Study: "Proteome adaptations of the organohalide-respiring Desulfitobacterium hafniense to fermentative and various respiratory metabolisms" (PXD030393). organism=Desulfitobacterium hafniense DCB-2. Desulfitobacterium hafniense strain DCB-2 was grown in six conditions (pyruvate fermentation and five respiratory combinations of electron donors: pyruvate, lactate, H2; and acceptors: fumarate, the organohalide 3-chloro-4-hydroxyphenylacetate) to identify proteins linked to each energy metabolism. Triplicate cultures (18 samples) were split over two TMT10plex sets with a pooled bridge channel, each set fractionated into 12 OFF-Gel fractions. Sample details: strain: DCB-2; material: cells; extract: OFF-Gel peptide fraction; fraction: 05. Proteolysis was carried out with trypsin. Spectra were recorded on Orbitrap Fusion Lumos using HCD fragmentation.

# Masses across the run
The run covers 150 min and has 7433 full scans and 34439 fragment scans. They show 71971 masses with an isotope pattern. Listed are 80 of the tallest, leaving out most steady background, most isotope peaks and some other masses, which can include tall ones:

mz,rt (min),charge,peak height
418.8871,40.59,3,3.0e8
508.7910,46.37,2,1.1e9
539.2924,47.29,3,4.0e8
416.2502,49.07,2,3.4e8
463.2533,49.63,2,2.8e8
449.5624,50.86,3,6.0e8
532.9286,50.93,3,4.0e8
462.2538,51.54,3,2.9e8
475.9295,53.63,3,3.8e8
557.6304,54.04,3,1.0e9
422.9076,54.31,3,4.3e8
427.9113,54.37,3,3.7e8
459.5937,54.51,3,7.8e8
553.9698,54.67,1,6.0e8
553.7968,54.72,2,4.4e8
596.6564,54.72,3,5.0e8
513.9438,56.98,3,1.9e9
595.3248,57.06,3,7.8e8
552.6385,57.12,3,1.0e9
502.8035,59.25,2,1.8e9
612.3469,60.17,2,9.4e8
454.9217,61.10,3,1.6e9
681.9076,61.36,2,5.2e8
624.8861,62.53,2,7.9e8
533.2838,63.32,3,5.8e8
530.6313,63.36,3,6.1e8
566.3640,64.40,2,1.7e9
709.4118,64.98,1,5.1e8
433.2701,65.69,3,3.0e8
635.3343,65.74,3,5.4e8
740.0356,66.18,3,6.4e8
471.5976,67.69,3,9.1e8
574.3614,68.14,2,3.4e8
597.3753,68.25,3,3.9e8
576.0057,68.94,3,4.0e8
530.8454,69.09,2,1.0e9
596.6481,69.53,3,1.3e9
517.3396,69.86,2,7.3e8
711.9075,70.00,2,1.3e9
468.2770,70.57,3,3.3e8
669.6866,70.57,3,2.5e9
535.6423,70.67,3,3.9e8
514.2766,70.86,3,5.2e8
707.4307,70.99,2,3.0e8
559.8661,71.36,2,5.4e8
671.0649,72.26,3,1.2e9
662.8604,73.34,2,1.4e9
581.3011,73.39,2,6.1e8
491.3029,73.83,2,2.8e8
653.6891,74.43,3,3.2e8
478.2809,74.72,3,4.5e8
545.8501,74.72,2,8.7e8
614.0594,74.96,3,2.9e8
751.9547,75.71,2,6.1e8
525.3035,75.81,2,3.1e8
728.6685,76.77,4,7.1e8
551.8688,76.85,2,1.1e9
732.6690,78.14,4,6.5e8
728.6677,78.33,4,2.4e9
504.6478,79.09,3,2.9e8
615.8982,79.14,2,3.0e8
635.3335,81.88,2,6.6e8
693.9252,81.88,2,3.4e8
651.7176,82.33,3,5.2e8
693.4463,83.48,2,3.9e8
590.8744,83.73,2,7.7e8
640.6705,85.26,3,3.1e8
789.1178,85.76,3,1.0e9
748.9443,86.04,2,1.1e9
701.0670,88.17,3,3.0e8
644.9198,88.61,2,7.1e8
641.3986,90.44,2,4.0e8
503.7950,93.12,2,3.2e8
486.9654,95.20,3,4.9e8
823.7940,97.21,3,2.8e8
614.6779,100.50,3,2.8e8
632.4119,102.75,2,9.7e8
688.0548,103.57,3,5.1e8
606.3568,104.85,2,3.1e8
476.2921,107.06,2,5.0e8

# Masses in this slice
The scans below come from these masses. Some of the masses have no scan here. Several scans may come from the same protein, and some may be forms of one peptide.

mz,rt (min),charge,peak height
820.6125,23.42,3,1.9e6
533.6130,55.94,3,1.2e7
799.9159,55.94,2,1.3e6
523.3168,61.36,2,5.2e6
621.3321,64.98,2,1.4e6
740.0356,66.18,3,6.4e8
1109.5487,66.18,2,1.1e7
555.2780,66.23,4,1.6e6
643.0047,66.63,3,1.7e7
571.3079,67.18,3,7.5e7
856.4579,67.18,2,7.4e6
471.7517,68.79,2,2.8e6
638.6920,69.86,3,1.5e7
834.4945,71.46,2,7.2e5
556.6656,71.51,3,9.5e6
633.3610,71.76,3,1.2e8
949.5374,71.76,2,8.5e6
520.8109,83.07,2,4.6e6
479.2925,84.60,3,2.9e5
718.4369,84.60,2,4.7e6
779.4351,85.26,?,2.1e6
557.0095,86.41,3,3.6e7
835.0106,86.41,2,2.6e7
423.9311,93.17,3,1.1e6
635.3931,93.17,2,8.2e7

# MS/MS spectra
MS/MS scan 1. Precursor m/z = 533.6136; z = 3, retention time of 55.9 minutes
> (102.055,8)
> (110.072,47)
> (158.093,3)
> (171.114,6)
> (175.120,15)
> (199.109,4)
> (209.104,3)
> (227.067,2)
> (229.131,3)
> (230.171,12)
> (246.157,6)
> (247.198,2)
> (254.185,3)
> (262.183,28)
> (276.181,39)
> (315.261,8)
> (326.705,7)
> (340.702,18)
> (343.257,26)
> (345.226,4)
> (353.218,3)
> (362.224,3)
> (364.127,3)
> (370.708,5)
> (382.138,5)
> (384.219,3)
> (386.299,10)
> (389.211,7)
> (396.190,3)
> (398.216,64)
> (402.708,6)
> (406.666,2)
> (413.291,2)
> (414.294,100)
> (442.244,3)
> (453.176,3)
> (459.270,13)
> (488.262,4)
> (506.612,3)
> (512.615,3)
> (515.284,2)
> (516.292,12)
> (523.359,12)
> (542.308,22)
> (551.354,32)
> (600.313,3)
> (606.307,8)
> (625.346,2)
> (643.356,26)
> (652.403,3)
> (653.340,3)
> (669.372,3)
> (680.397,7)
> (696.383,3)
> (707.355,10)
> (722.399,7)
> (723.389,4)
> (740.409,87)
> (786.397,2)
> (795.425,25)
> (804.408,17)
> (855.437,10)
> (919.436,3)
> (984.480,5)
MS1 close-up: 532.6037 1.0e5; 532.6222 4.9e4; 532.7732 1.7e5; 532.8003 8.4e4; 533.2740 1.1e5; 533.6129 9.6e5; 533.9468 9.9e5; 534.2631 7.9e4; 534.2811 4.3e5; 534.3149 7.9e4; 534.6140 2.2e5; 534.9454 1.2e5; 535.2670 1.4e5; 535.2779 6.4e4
Explained peaks:
175.120 y1 +R
246.157 y2 +A
345.226 y3 +V
459.270 y4 +N
606.307 y5 +M[Oxidation]
707.355 y6 +T
804.408 y7 +P
402.708 y7²⁺
919.436 y8 +D
343.257 b1 +[TMT6plex]-L
414.294 b2 +A
551.354 b3 +H
276.181 b3²⁺
680.397 b4 +E
340.702 b4²⁺
795.425 b5 +D
398.216 b5²⁺
158.093 y1-NH3
229.131 y2-NH3
442.244 y4-NH3
542.308 y5-CH4SO
643.356 y6-CH4SO
740.409 y7-CH4SO
786.397 y7-H2O
370.708 y7-CH4SO²⁺
855.437 y8-CH4SO
984.480 y9-CH4SO
389.211 b5-H2O²⁺
488.262 b7-H2O²⁺
315.261 a1
386.299 a2
523.359 a3
652.403 a4
171.114 internal VA
199.109 internal PT
209.104 internal AH
364.127 internal HED-H2O
382.138 internal HED
453.176 internal AHED
102.055 E immonium
110.072 H immonium
230.171 cleaved tag
Putative IDs:
1. [TMT6plex]-LAHEDPTM[Oxidation]NVAR [99%]
Protein: 4-phytase (Dhaf_0453, B8G1Z7)

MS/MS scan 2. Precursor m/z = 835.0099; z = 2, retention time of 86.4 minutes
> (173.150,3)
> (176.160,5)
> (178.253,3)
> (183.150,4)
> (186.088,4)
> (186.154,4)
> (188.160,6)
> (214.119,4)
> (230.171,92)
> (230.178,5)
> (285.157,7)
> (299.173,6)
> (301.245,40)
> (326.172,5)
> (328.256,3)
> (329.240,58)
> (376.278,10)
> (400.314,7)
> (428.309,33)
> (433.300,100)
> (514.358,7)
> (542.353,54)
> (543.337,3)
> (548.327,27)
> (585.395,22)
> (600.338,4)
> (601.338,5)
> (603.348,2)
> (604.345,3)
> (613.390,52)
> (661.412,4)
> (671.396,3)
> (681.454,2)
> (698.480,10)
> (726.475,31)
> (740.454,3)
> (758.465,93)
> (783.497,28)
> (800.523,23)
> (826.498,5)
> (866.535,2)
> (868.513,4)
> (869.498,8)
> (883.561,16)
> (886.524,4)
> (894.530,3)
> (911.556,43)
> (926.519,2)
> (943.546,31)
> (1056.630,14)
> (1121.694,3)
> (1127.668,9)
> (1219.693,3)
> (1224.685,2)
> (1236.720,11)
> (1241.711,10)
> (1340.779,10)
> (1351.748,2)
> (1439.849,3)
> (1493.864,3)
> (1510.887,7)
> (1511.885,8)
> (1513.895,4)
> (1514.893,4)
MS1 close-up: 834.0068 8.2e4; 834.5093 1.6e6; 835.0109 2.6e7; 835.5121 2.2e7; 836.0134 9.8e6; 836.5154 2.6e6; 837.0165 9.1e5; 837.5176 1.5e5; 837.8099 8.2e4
Explained peaks:
376.278 y1 +K[TMT6plex]
433.300 y2 +G
548.327 y3 +D
661.412 y4 +I
758.465 y5 +P
886.524 y6 +Q
943.546 y7 +G
1056.630 y8 +L
1127.668 y9 +A
1241.711 y10 +N
1340.779 y11 +V
329.240 b1 +[TMT6plex]-V
428.309 b2 +V
542.353 b3 +N
613.390 b4 +A
726.475 b5 +L
783.497 b6 +G
911.556 b7 +Q
1121.694 b9 +PI
1236.720 b10 +D
740.454 y5-H2O
868.513 y6-H2O
869.498 y6-NH3
926.519 y7-NH3
1224.685 y10-NH3
894.530 b7-NH3
1219.693 b10-NH3
301.245 a1
400.314 a2
514.358 a3
585.395 a4
698.480 a5
883.561 a7
826.498 parent-NH3²⁺
186.088 internal NA
214.119 internal VN
285.157 internal VNA
299.173 internal NAL
326.172 internal PID
230.171 cleaved tag
Putative IDs:
1. [TMT6plex]-VVNALGQPIDGK[TMT6plex] [99%]
Protein: ATP synthase subunit alpha (atpA, B8FZ36)

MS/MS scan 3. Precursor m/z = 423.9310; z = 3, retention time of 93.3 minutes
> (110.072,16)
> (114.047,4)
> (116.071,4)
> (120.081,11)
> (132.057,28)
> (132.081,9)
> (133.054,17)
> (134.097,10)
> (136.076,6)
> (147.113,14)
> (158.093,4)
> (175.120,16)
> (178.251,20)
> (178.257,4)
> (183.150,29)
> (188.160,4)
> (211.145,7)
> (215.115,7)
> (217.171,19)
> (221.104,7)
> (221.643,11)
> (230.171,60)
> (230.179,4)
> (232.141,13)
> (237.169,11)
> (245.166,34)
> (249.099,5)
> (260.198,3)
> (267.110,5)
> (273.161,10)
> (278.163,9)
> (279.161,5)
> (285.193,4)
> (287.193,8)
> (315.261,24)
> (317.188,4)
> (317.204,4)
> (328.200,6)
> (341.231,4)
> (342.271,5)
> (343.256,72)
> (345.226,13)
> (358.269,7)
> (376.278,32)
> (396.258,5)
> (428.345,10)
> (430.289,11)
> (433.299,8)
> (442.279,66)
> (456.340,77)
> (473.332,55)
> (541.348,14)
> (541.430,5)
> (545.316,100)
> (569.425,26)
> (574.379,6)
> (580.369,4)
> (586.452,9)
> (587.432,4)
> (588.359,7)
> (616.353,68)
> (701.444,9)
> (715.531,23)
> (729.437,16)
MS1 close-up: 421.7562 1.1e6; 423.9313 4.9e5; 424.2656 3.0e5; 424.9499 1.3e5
Explained peaks:
175.120 y1 +R
232.141 y2 +G
345.226 y3 +I
442.279 y4 +P
221.643 y4²⁺
541.348 y5 +V
317.204 b1 +[TMT6plex]-S
430.289 b2 +I
545.316 b3 +D
616.353 b4 +A
729.437 b5 +I
158.093 y1-NH3
215.115 y2-NH3
328.200 y3-NH3
588.359 a4
701.444 a5
230.171 cleaved tag
Putative IDs:
1. [TMT6plex]-SIDAIVPIGR [99%]
Protein: ATP synthase subunit alpha (atpA, B8FZ36)

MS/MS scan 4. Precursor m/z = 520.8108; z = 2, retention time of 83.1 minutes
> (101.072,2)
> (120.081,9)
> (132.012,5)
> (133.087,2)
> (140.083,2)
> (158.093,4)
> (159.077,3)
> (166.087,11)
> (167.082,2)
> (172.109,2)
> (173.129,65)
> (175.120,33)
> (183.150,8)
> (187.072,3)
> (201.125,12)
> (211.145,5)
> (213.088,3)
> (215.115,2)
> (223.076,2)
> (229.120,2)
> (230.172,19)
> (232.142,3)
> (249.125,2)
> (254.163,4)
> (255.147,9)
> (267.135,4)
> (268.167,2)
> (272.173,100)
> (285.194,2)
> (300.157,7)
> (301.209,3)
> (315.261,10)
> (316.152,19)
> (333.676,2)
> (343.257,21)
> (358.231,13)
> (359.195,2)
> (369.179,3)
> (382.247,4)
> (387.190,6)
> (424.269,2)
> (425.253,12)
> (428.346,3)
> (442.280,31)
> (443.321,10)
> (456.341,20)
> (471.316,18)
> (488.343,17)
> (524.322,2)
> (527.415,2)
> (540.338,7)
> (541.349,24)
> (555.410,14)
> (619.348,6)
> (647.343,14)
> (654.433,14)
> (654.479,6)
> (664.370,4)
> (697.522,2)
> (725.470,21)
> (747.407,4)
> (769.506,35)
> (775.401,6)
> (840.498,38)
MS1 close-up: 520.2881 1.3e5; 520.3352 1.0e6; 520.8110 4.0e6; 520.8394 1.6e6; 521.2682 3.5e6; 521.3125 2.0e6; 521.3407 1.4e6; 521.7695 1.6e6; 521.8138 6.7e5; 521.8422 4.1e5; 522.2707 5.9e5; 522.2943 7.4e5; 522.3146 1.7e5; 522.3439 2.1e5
Relative to scan 3, this peptide measures about 229.16 Da lighter. Shared peaks include scan 3's y1, y2, y4 and y5. Moved by the same mass: that scan's b2 to 201.125, b3 to 316.152, b4 to 387.190.
Explained peaks:
175.120 y1 +R
232.142 y2 +G
442.280 y4 +PI
541.349 y5 +V
654.433 y6 +I
725.470 y7 +A
840.498 y8 +D
201.125 b2 +SI
316.152 b3 +D
387.190 b4 +A
158.093 y1-NH3
215.115 y2-NH3
424.269 y4-H2O
425.253 y4-NH3
524.322 y5-NH3
369.179 b4-H2O
173.129 a2
359.195 a4
268.167 internal PIG
300.157 internal IDA
Putative IDs:
1. SIDAIVPIGR [99%]
Protein: ATP synthase subunit alpha (atpA, B8FZ36)

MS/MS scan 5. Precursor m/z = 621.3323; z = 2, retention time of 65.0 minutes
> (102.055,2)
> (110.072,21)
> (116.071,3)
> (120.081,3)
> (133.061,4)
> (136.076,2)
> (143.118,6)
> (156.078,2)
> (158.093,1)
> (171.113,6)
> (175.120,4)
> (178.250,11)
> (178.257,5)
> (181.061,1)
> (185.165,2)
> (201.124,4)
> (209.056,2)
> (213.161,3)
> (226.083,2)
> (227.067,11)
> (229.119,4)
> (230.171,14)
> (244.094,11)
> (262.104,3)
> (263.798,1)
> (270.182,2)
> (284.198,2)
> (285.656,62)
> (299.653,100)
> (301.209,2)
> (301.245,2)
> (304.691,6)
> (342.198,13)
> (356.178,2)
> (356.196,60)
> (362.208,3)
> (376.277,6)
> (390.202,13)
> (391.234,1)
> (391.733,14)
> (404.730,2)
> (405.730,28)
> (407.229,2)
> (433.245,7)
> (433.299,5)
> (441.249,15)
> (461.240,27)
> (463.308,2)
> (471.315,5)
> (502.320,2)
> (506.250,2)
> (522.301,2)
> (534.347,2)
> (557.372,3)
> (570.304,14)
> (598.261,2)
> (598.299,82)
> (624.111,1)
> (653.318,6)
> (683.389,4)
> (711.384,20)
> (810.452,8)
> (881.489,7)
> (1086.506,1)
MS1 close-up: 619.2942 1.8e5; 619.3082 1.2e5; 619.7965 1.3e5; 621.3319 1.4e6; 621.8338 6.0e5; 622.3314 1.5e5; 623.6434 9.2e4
Explained peaks:
133.061 y1 +N
262.104 y2 +E
390.202 b1 +[TMT6plex]-C[Carbamidomethyl]
461.240 b2 +A
598.299 b3 +H
711.384 b4 +L
356.196 b4²⁺
810.452 b5 +V
405.730 b5²⁺
881.489 b6 +A
441.249 b6²⁺
244.094 y2-H2O
362.208 a1
433.245 a2
570.304 a3
683.389 a4
143.118 internal VA-CO
171.113 internal VA
185.165 internal LV-CO
201.124 internal VE-CO
213.161 internal LV
229.119 internal VE
270.182 internal VAV
284.198 internal LVA
102.055 E immonium
110.072 H immonium
230.171 cleaved tag
Putative IDs:
1. [TMT6plex]-C[Carbamidomethyl]AHLVAVEN [99%]
Protein: Large ribosomal subunit protein uL30 (rpmD, B8G1Y4)

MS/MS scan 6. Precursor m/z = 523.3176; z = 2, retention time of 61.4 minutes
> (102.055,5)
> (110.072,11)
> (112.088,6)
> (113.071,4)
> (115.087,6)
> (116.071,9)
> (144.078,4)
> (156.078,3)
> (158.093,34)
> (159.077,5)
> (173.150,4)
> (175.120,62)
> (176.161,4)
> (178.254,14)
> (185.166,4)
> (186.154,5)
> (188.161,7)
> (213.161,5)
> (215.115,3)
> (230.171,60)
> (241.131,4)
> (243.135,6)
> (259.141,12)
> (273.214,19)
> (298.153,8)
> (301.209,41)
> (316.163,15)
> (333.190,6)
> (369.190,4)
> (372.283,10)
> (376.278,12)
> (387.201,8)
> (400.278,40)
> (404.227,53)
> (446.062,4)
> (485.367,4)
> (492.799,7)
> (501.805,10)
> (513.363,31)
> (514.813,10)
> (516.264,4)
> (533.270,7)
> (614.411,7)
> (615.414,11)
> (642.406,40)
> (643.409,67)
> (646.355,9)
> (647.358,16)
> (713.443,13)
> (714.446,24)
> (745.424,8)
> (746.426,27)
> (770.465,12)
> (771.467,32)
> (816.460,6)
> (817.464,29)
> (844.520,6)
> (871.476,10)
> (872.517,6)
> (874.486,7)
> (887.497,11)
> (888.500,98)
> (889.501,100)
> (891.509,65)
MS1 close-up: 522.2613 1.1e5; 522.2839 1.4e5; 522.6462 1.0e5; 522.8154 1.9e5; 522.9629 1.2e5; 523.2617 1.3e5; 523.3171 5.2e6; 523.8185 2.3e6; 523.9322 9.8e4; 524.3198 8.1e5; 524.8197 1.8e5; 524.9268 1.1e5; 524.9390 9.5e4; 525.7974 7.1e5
Explained peaks:
175.120 y1 +R
333.190 y3 +GT
404.227 y4 +A
533.270 y5 +E
646.355 y6 +L
745.424 y7 +V
301.209 b1 +[TMT6plex]-A
400.278 b2 +V
513.363 b3 +L
642.406 b4 +E
713.443 b5 +A
770.465 b6 +G
158.093 y1-NH3
259.141 y2-NH3
316.163 y3-NH3
387.201 y4-NH3
273.214 a1
372.283 a2
485.367 a3
614.411 a4
102.055 E immonium
112.088 R-NH3 immonium
230.171 cleaved tag
Putative IDs:
1. [TMT6plex]-AVLEAGTR [99%]
Protein: 5-methylthioadenosine/S-adenosylhomocysteine deaminase (mtaD, B8FRL9)

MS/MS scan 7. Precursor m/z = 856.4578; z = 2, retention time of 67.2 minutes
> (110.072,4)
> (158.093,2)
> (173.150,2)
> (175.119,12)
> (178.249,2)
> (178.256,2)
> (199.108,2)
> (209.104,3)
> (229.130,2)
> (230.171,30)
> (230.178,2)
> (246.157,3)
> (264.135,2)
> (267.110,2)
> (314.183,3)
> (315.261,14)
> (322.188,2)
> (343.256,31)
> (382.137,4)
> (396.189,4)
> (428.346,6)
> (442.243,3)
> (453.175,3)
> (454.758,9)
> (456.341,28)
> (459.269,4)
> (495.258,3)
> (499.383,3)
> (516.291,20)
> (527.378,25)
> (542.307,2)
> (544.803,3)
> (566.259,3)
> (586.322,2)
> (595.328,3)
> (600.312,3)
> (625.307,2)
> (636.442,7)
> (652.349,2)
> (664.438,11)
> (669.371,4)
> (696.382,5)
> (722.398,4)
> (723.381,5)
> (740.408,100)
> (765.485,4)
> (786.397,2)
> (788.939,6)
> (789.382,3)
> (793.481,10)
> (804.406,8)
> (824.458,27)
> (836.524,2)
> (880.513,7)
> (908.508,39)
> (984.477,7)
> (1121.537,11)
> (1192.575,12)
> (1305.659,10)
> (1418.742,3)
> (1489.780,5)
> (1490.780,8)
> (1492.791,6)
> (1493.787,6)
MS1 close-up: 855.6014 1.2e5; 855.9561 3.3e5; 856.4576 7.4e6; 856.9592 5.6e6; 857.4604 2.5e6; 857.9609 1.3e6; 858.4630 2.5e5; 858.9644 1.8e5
Against scan 1, this peptide measures about 113.08 Da heavier. Recurring here: scan 1's b1, y1, y2, y4 and y7. Shifted by that mass, divided by the ion's charge: that scan's b2 to 527.378 (b3 here), b3 to 664.438 (b4 here), b4 to 793.481 (b5 here), b5 to 908.508 (b6 here), b5²⁺ to 454.758 (b6²⁺ here).
Explained peaks:
175.119 y1 +R
246.157 y2 +A
459.269 y4 +NV
804.406 y7 +PTM[Oxidation]
343.256 b1 +[TMT6plex]-L
456.341 b2 +L
527.378 b3 +A
664.438 b4 +H
793.481 b5 +E
908.508 b6 +D
454.758 b6²⁺
158.093 y1-NH3
229.130 y2-NH3
442.243 y4-NH3
542.307 y5-CH4SO
740.408 y7-CH4SO
786.397 y7-H2O
984.477 y9-CH4SO
1121.537 y10-CH4SO
1192.575 y11-CH4SO
1305.659 y12-CH4SO
544.803 b8-H2O²⁺
315.261 a1
428.346 a2
499.383 a3
636.442 a4
765.485 a5
880.513 a6
824.458 parent-CH4SO²⁺
322.188 internal LAH
382.137 internal HED
453.175 internal AHED
110.072 H immonium
230.171 cleaved tag
Putative IDs:
1. [TMT6plex]-LLAHEDPTM[Oxidation]NVAR [90%]
2. [TMT6plex]-LLAHEDP[Oxidation]TMNVAR [10%]
Protein: 4-phytase (Dhaf_0453, B8G1Z7)

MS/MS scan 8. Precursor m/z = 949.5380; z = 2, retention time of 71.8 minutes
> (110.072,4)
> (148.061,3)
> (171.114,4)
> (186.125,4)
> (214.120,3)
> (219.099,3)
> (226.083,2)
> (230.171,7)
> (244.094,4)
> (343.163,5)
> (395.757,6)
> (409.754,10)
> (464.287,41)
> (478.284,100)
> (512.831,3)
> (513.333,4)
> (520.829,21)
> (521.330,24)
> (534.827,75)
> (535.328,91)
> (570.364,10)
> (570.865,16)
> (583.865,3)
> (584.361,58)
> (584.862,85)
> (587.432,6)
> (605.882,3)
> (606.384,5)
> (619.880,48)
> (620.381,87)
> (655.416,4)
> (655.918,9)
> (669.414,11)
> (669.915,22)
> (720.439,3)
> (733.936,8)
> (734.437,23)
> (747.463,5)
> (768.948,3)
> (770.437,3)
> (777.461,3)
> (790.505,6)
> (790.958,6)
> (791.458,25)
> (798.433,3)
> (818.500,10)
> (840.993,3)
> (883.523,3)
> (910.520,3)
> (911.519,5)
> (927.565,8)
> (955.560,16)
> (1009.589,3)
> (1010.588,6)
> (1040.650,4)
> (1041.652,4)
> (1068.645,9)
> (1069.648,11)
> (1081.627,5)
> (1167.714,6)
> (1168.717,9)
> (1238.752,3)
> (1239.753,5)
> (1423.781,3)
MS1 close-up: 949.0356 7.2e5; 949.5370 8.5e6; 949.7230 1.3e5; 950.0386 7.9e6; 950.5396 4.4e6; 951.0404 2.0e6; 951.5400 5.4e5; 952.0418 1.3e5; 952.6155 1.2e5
Explained peaks:
148.061 y1 +E
219.099 y2 +A
587.432 b1 +[TMT6plex]-K[TMT6plex]
747.463 b2 +C[Carbamidomethyl]
818.500 b3 +A
955.560 b4 +H
1068.645 b5 +L
1167.714 b6 +V
584.361 b6²⁺
1238.752 b7 +A
619.880 b7²⁺
669.414 b8²⁺ +V
733.936 b9²⁺ +E
790.958 b10²⁺ +N
790.505 a3
927.565 a4
1040.650 a5
343.163 internal VEN
110.072 H immonium
230.171 cleaved tag
584.862 b6²⁺ 13C
1041.652 a5 13C
1069.648 b5 13C
Putative IDs:
1. [TMT6plex]-K[TMT6plex]C[Carbamidomethyl]AHLVAVENVAE [99%]
Protein: Large ribosomal subunit protein uL30 (rpmD, B8G1Y4)

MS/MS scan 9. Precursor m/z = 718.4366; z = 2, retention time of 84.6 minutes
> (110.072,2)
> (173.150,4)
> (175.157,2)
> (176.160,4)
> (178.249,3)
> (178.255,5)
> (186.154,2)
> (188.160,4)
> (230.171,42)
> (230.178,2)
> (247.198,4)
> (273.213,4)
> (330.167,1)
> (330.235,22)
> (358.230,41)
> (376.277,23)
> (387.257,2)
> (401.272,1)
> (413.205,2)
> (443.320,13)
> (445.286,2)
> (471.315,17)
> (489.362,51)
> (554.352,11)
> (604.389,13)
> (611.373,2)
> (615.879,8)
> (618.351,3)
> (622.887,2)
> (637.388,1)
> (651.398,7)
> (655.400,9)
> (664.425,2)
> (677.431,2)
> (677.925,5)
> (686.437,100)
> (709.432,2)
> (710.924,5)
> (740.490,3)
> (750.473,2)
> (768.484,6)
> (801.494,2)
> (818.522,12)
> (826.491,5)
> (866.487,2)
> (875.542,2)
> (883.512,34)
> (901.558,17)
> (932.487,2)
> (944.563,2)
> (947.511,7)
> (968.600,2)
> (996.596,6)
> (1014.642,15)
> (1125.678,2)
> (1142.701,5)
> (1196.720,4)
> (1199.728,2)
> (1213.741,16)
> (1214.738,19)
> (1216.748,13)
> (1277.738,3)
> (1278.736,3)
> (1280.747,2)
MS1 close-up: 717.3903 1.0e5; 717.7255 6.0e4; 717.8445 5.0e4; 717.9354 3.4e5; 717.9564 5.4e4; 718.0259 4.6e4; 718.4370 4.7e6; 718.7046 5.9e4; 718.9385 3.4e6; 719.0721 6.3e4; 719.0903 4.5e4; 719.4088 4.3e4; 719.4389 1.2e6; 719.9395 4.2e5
Explained peaks:
376.277 y1 +K[TMT6plex]
489.362 y2 +I
604.389 y3 +D
818.522 y5 +TI
358.230 b1 +[TMT6plex]-Q
471.315 b2 +L
618.351 b3 +M[Oxidation]
947.511 b6 +TID
801.494 y5-NH3
901.558 y6-CH4SO
1014.642 y7-CH4SO
554.352 b3-CH4SO
655.400 b4-CH4SO
768.484 b5-CH4SO
883.512 b6-CH4SO
996.596 b7-CH4SO
330.235 a1
443.320 a2
686.437 parent-CH4SO²⁺
709.432 parent-H2O²⁺
330.167 internal TID
230.171 cleaved tag
Putative IDs:
1. [TMT6plex]-QLM[Oxidation]TIDIK[TMT6plex] [99%]
Protein: 5-methylthioadenosine/S-adenosylhomocysteine deaminase (mtaD, B8FRL9)

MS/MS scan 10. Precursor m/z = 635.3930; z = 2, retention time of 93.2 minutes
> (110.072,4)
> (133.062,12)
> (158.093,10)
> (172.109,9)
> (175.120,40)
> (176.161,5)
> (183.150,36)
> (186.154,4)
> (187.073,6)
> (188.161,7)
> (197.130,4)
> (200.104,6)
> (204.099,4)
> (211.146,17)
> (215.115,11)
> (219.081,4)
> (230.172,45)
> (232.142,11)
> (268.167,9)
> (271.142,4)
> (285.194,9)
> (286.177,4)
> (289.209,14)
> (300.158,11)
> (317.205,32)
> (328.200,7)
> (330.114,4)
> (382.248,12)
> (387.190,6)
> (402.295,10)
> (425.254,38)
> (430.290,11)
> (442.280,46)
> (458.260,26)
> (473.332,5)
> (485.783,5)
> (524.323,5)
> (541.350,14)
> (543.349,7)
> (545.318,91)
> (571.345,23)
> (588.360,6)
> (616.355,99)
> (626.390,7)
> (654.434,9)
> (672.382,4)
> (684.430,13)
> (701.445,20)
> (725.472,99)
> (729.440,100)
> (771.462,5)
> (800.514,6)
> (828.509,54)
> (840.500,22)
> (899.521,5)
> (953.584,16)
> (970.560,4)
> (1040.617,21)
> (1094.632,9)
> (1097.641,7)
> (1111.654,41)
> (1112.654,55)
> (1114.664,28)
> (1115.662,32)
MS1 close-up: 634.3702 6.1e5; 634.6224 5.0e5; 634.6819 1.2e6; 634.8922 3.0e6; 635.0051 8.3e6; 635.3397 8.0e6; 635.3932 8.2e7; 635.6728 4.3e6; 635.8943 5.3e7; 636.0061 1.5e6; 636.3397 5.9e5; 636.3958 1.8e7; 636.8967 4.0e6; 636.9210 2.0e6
The same neutral mass as scan 3, in a different charge state and at about the same time. Shared peaks include that scan's b2, b3, b4, b5, y1, y2, y4 and y5.
Explained peaks:
175.120 y1 +R
232.142 y2 +G
442.280 y4 +PI
541.350 y5 +V
654.434 y6 +I
725.472 y7 +A
840.500 y8 +D
953.584 y9 +I
317.205 b1 +[TMT6plex]-S
430.290 b2 +I
545.318 b3 +D
616.355 b4 +A
729.440 b5 +I
828.509 b6 +V
158.093 y1-NH3
215.115 y2-NH3
328.200 y3-NH3
425.254 y4-NH3
524.323 y5-NH3
289.209 a1
402.295 a2
588.360 a4
701.445 a5
800.514 a6
626.390 parent-H2O²⁺
183.150 internal PI-CO
187.073 internal DA
197.130 internal VP
211.146 internal PI
268.167 internal PIG
300.158 internal IDA
230.172 cleaved tag
Putative IDs:
1. [TMT6plex]-SIDAIVPIGR [99%]
Protein: ATP synthase subunit alpha (atpA, B8FZ36)

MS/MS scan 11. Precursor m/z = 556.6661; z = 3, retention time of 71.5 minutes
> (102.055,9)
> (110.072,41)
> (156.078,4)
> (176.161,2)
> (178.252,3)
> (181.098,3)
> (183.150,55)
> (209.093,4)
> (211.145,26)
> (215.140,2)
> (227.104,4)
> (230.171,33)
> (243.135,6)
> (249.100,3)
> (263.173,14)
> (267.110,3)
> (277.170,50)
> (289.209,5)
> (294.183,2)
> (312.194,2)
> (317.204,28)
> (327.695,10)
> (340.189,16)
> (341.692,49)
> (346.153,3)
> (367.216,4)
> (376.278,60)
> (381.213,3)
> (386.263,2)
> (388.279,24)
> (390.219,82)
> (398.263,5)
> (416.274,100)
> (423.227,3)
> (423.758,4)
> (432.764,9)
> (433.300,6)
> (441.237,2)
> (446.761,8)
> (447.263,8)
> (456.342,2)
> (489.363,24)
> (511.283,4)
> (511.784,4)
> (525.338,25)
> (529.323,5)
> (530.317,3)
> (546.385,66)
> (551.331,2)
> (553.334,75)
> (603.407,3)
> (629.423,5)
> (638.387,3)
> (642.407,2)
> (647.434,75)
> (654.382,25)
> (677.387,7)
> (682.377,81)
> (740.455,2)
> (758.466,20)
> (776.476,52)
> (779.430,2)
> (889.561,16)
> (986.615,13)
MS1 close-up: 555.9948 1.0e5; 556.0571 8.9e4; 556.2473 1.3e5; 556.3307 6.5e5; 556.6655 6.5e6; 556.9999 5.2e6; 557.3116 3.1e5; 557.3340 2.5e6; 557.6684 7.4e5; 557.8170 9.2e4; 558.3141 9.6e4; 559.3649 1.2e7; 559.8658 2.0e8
Explained peaks:
376.278 y1 +K[TMT6plex]
489.363 y2 +L
546.385 y3 +G
647.434 y4 +T
776.476 y5 +Q[Deamidated]
889.561 y6 +L
986.615 y7 +P
317.204 b1 +[TMT6plex]-S
416.274 b2 +V
553.334 b3 +H
277.170 b3²⁺
682.377 b4 +E
341.692 b4²⁺
779.430 b5 +P
390.219 b5²⁺
446.761 b6²⁺ +L
511.283 b7²⁺ +Q[Deamidated]
629.423 y4-H2O
758.466 y5-H2O
398.263 b2-H2O
381.213 b5-H2O²⁺
289.209 a1
388.279 a2
525.338 a3
654.382 a4
183.150 internal PL-CO
209.093 internal EP-H2O
211.145 internal PL
215.140 internal LQ[Deamidated]-CO
227.104 internal EP
243.135 internal LQ[Deamidated]
249.100 internal HE-H2O
267.110 internal HE
340.189 internal EPL
441.237 internal PLQ[Deamidated]T
102.055 E immonium
110.072 H immonium
230.171 cleaved tag
447.263 b6²⁺ 13C
511.784 b7²⁺ 13C
Putative IDs:
1. [TMT6plex]-SVHEPLQ[Deamidated]TGLK[TMT6plex] [99%]
Protein: ATP synthase subunit alpha (atpA, B8FZ36)

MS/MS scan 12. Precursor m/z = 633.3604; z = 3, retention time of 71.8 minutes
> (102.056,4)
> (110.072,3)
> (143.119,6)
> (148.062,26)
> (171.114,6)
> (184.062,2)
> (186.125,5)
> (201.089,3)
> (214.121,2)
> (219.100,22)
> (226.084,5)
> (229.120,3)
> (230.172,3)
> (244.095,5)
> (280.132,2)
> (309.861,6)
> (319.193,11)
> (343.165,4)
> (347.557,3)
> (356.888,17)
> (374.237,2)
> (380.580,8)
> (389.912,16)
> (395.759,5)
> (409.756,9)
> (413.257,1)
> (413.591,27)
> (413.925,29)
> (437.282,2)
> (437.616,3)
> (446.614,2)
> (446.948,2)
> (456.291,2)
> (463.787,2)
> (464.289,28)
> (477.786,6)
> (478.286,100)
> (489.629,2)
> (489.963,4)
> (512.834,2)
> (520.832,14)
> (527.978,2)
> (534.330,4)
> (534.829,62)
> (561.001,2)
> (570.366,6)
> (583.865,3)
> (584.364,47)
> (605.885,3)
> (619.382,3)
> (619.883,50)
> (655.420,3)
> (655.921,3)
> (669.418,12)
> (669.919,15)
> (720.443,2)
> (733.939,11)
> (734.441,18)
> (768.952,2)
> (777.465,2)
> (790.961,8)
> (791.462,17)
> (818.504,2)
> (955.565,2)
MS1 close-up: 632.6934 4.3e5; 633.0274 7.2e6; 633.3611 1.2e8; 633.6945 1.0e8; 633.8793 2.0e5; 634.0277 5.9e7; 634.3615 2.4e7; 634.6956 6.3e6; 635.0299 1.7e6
Same neutral mass as scan 8, in a different charge state and at about the same time. The peaks in common include that scan's b4, b6²⁺, b7²⁺, b8²⁺, b9²⁺, b10²⁺, y1 and y2.
Explained peaks:
148.062 y1 +E
219.100 y2 +A
374.237 b2²⁺ +[TMT6plex]-K[TMT6plex]C[Carbamidomethyl]
818.504 b3 +A
409.756 b3²⁺
955.565 b4 +H
478.286 b4²⁺
534.829 b5²⁺ +L
584.364 b6²⁺ +V
619.883 b7²⁺ +A
669.418 b8²⁺ +V
733.939 b9²⁺ +E
790.961 b10²⁺ +N
201.089 y2-H2O
143.119 internal VA-CO
171.114 internal VA
186.125 internal NV-CO
214.121 internal NV
226.084 internal EN-H2O
229.120 internal VE
244.095 internal EN
343.165 internal VEN
102.056 E immonium
110.072 H immonium
230.172 cleaved tag
669.919 b8²⁺ 13C
734.441 b9²⁺ 13C
Putative IDs:
1. [TMT6plex]-K[TMT6plex]C[Carbamidomethyl]AHLVAVENVAE [99%]
Protein: Large ribosomal subunit protein uL30 (rpmD, B8G1Y4)

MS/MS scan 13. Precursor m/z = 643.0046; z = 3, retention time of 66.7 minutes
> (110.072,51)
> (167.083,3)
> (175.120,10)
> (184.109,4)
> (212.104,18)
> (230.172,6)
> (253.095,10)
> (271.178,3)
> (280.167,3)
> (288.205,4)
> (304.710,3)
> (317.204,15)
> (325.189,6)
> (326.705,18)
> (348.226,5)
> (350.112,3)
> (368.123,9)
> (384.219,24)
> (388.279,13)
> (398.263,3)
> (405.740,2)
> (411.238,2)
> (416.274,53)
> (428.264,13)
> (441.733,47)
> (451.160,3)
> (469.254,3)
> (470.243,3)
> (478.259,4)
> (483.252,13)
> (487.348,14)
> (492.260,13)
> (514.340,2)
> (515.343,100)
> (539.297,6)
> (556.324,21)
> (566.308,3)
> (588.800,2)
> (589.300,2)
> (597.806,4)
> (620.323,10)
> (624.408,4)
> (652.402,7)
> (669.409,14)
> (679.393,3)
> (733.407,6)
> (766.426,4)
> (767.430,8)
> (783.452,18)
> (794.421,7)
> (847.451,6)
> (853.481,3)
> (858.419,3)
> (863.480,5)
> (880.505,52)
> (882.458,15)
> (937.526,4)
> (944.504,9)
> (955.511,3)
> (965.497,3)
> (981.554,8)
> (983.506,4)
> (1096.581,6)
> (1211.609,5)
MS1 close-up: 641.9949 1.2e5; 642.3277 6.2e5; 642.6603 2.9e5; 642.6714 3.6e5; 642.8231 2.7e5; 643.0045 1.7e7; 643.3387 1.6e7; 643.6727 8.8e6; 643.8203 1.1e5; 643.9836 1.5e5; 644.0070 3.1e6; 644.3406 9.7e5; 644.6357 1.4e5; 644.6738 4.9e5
Explained peaks:
175.120 y1 +R
288.205 y2 +I
492.260 y4 +GM[Oxidation]
620.323 y5 +Q
733.407 y6 +I
847.451 y7 +N
944.504 y8 +P
317.204 b1 +[TMT6plex]-S
416.274 b2 +V
515.343 b3 +V
652.402 b4 +H
326.705 b4²⁺
767.430 b5 +D
384.219 b5²⁺
882.458 b6 +D
441.733 b6²⁺
983.506 b7 +T
597.806 b9²⁺ +PN
271.178 y2-NH3
428.264 y4-CH4SO
556.324 y5-CH4SO
669.409 y6-CH4SO
783.452 y7-CH4SO
880.505 y8-CH4SO
981.554 y9-CH4SO
1096.581 y10-CH4SO
1211.609 y11-CH4SO
398.263 b2-H2O
965.497 b7-H2O
483.252 b7-H2O²⁺
588.800 b9-H2O²⁺
388.279 a2
487.348 a3
624.408 a4
955.511 a7
184.109 internal PN-CO
212.104 internal PN
253.095 internal HD
325.189 internal PNI
368.123 internal HDD
110.072 H immonium
230.172 cleaved tag
589.300 b9-H2O²⁺ 13C
Putative IDs:
1. [TMT6plex]-SVVHDDTPNIQGM[Oxidation]IR [99%]
Protein: Large ribosomal subunit protein uL30 (rpmD, B8G1Y4)

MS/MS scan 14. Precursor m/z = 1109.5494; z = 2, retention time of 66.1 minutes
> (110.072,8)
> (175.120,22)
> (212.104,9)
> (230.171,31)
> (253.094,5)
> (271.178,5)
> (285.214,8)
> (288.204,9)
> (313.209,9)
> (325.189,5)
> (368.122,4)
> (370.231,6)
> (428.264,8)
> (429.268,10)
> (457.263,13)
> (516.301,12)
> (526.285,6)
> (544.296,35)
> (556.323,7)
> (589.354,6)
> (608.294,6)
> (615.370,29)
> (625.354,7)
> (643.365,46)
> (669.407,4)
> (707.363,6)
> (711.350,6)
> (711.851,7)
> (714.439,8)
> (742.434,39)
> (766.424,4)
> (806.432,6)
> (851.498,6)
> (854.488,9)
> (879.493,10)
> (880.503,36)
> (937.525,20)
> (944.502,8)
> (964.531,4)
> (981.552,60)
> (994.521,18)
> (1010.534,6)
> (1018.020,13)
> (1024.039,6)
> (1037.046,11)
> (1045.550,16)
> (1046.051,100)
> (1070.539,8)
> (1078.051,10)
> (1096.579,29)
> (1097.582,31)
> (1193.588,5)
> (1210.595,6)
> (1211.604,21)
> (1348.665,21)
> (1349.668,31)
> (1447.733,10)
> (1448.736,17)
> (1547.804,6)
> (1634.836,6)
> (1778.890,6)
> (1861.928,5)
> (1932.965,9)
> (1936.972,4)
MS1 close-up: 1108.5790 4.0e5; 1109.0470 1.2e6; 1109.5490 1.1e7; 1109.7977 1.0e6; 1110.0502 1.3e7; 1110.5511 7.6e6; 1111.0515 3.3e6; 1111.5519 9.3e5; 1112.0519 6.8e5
Compared with scan 13, this peptide measures about 291.09 Da heavier. Recurring here: that scan's y1, y2 and y8. Shifted by that mass: that scan's b1 to 608.294 (b4 here), b2 to 707.363 (b5 here), b3 to 806.432 (b6 here).
Explained peaks:
175.120 y1 +R
288.204 y2 +I
944.502 y8
1045.550 y9 +T
608.294 b4
707.363 b5 +V
806.432 b6 +V
271.178 y2-NH3
428.264 y4-CH4SO
556.323 y5-CH4SO
669.407 y6-CH4SO
880.503 y8-CH4SO
981.552 y9-CH4SO
1096.579 y10-CH4SO
1211.604 y11-CH4SO
1348.665 y12-CH4SO
1447.733 y13-CH4SO
370.231 b2-CH4SO
457.263 b3-CH4SO
544.296 b4-CH4SO
643.365 b5-CH4SO
742.434 b6-CH4SO
879.493 b7-CH4SO
994.521 b8-CH4SO
1210.595 b10-CH4SO
110.072 H immonium
230.171 cleaved tag
1097.582 y10-CH4SO 13C
1349.668 y12-CH4SO 13C
1448.736 y13-CH4SO 13C
Putative IDs:
1. [TMT6plex]-M[Oxidation]GSSVVHDDTPNIQGM[Oxidation]IR [90%]
Protein: Large ribosomal subunit protein uL30 (rpmD, B8G1Y4)

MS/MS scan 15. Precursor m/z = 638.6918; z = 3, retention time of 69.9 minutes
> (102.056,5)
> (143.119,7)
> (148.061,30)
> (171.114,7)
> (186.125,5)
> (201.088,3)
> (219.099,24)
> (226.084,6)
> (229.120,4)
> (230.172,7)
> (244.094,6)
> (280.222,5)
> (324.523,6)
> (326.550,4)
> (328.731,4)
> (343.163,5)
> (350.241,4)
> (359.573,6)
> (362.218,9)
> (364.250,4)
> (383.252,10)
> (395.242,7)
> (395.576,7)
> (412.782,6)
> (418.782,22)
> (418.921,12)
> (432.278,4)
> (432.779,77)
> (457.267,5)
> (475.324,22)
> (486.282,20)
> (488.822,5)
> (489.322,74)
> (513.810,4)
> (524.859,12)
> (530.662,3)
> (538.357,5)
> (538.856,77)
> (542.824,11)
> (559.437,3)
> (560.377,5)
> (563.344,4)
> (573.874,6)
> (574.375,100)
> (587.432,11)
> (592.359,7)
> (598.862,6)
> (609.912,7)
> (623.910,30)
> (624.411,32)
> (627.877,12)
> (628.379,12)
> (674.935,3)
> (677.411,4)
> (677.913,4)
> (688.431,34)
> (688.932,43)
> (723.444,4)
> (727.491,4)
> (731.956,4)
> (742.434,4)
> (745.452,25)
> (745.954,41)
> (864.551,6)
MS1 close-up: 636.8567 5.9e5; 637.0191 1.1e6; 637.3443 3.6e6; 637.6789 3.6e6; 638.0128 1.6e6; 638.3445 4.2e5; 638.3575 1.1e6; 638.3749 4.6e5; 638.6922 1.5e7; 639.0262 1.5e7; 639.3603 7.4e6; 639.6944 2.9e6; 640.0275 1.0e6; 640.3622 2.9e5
Explained peaks:
148.061 y1 +E
219.099 y2 +A
587.432 b1 +[TMT6plex]-K[TMT6plex]
486.282 b4²⁺ +C[Carbamidomethyl]AH[Oxidation]
542.824 b5²⁺ +L
592.359 b6²⁺ +V
627.877 b7²⁺ +A
677.411 b8²⁺ +V
201.088 y2-H2O
559.437 a1
102.056 E immonium
230.172 cleaved tag
628.379 b7²⁺ 13C
677.913 b8²⁺ 13C
Putative IDs:
1. [TMT6plex]-K[TMT6plex]C[Carbamidomethyl]AH[Oxidation]LVAVENVAE [40%]
Protein: Large ribosomal subunit protein uL30 (rpmD, B8G1Y4), if the peptide is right

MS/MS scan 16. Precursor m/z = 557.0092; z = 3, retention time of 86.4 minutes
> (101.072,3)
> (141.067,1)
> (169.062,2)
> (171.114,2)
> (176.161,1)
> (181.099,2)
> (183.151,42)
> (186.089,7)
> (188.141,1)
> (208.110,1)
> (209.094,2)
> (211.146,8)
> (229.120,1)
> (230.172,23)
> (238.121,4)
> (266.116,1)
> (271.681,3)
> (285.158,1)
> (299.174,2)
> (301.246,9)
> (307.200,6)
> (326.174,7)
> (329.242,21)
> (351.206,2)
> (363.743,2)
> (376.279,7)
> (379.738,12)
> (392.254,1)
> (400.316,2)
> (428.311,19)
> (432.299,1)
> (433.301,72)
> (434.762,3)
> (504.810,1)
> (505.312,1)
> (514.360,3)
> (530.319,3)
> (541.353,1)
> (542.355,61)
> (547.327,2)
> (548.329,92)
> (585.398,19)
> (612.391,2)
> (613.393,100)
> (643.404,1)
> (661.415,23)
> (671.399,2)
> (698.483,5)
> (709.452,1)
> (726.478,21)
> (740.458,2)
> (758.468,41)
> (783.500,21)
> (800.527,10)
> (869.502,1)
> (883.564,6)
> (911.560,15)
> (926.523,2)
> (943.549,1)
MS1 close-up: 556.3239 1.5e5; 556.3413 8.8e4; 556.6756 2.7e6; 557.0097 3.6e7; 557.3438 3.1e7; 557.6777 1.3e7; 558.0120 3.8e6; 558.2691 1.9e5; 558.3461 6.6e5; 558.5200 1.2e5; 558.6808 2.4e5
Same neutral mass as scan 2, at another charge and at about the same time. Shared peaks include scan 2's b6, b7, y1, y2, y3, y4, y5 and y7.
Explained peaks:
376.279 y1 +K[TMT6plex]
433.301 y2 +G
548.329 y3 +D
661.415 y4 +I
758.468 y5 +P
379.738 y5²⁺
943.549 y7 +GQ
329.242 b1 +[TMT6plex]-V
428.311 b2 +V
542.355 b3 +N
613.393 b4 +A
726.478 b5 +L
783.500 b6 +G
911.560 b7 +Q
530.319 y3-H2O
643.404 y4-H2O
740.458 y5-H2O
869.502 y6-NH3
434.762 y6-H2O²⁺
926.523 y7-NH3
709.452 b5-NH3
301.246 a1
400.316 a2
514.360 a3
585.398 a4
698.483 a5
883.564 a7
171.114 internal LG
183.151 internal PI-CO
186.089 internal NA
211.146 internal PI
229.120 internal ID
285.158 internal VNA
299.174 internal NAL
326.174 internal PID
101.072 Q immonium
230.172 cleaved tag
Putative IDs:
1. [TMT6plex]-VVNALGQPIDGK[TMT6plex] [99%]
Protein: ATP synthase subunit alpha (atpA, B8FZ36)

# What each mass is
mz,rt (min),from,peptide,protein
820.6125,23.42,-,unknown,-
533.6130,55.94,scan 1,[TMT6plex]-LAHEDPTM[Oxidation]NVAR,4-phytase (B8G1Z7)
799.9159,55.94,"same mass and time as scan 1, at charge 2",[TMT6plex]-LAHEDPTM[Oxidation]NVAR,4-phytase (B8G1Z7)
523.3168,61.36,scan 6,[TMT6plex]-AVLEAGTR,mtaD
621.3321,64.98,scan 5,[TMT6plex]-C[Carbamidomethyl]AHLVAVEN,rpmD
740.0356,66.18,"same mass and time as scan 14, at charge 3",[TMT6plex]-M[Oxidation]GSSVVHDDTPNIQGM[Oxidation]IR,rpmD
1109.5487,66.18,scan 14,[TMT6plex]-M[Oxidation]GSSVVHDDTPNIQGM[Oxidation]IR,rpmD
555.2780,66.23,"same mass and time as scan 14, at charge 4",[TMT6plex]-M[Oxidation]GSSVVHDDTPNIQGM[Oxidation]IR,rpmD
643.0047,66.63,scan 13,[TMT6plex]-SVVHDDTPNIQGM[Oxidation]IR,rpmD
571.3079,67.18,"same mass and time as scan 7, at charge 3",[TMT6plex]-LLAHEDPTM[Oxidation]NVAR (site uncertain),4-phytase (B8G1Z7)
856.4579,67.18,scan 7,[TMT6plex]-LLAHEDPTM[Oxidation]NVAR (site uncertain),4-phytase (B8G1Z7)
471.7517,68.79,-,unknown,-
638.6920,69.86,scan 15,[TMT6plex]-K[TMT6plex]C[Carbamidomethyl]AH[Oxidation]LVAVENVAE (only a guess),"rpmD, if the peptide is right"
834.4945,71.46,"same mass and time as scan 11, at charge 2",[TMT6plex]-SVHEPLQ[Deamidated]TGLK[TMT6plex],atpA
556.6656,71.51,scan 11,[TMT6plex]-SVHEPLQ[Deamidated]TGLK[TMT6plex],atpA
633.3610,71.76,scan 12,[TMT6plex]-K[TMT6plex]C[Carbamidomethyl]AHLVAVENVAE,rpmD
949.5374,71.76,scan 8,[TMT6plex]-K[TMT6plex]C[Carbamidomethyl]AHLVAVENVAE,rpmD
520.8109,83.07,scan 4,SIDAIVPIGR,atpA
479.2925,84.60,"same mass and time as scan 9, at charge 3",[TMT6plex]-QLM[Oxidation]TIDIK[TMT6plex],mtaD
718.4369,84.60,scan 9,[TMT6plex]-QLM[Oxidation]TIDIK[TMT6plex],mtaD
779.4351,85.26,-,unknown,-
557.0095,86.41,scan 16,[TMT6plex]-VVNALGQPIDGK[TMT6plex],atpA
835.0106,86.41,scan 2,[TMT6plex]-VVNALGQPIDGK[TMT6plex],atpA
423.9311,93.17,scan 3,[TMT6plex]-SIDAIVPIGR,atpA
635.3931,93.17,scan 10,[TMT6plex]-SIDAIVPIGR,atpA

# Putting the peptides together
- Scans 1 and 7: 2 peptides of 4-phytase (Dhaf_0453, B8G1Z7). These scans cover residues 440-452 of its 526 residues.
- Scans 2, 3, 4, 10, 11 and 16: 3 peptides of ATP synthase subunit alpha (atpA, B8FZ36). These scans cover residues 107-118 and 141-161 of its 502 residues.
- Scans 5, 8, 12, 13 and 14: 4 peptides of Large ribosomal subunit protein uL30 (rpmD, B8G1Y4). These scans cover residues 30-60 of its 60 residues. Scan 15 may belong here too.
- Scans 6 and 9: 2 peptides of 5-methylthioadenosine/S-adenosylhomocysteine deaminase (mtaD, B8FRL9). These scans cover residues 135-142 and 407-414 of its 431 residues.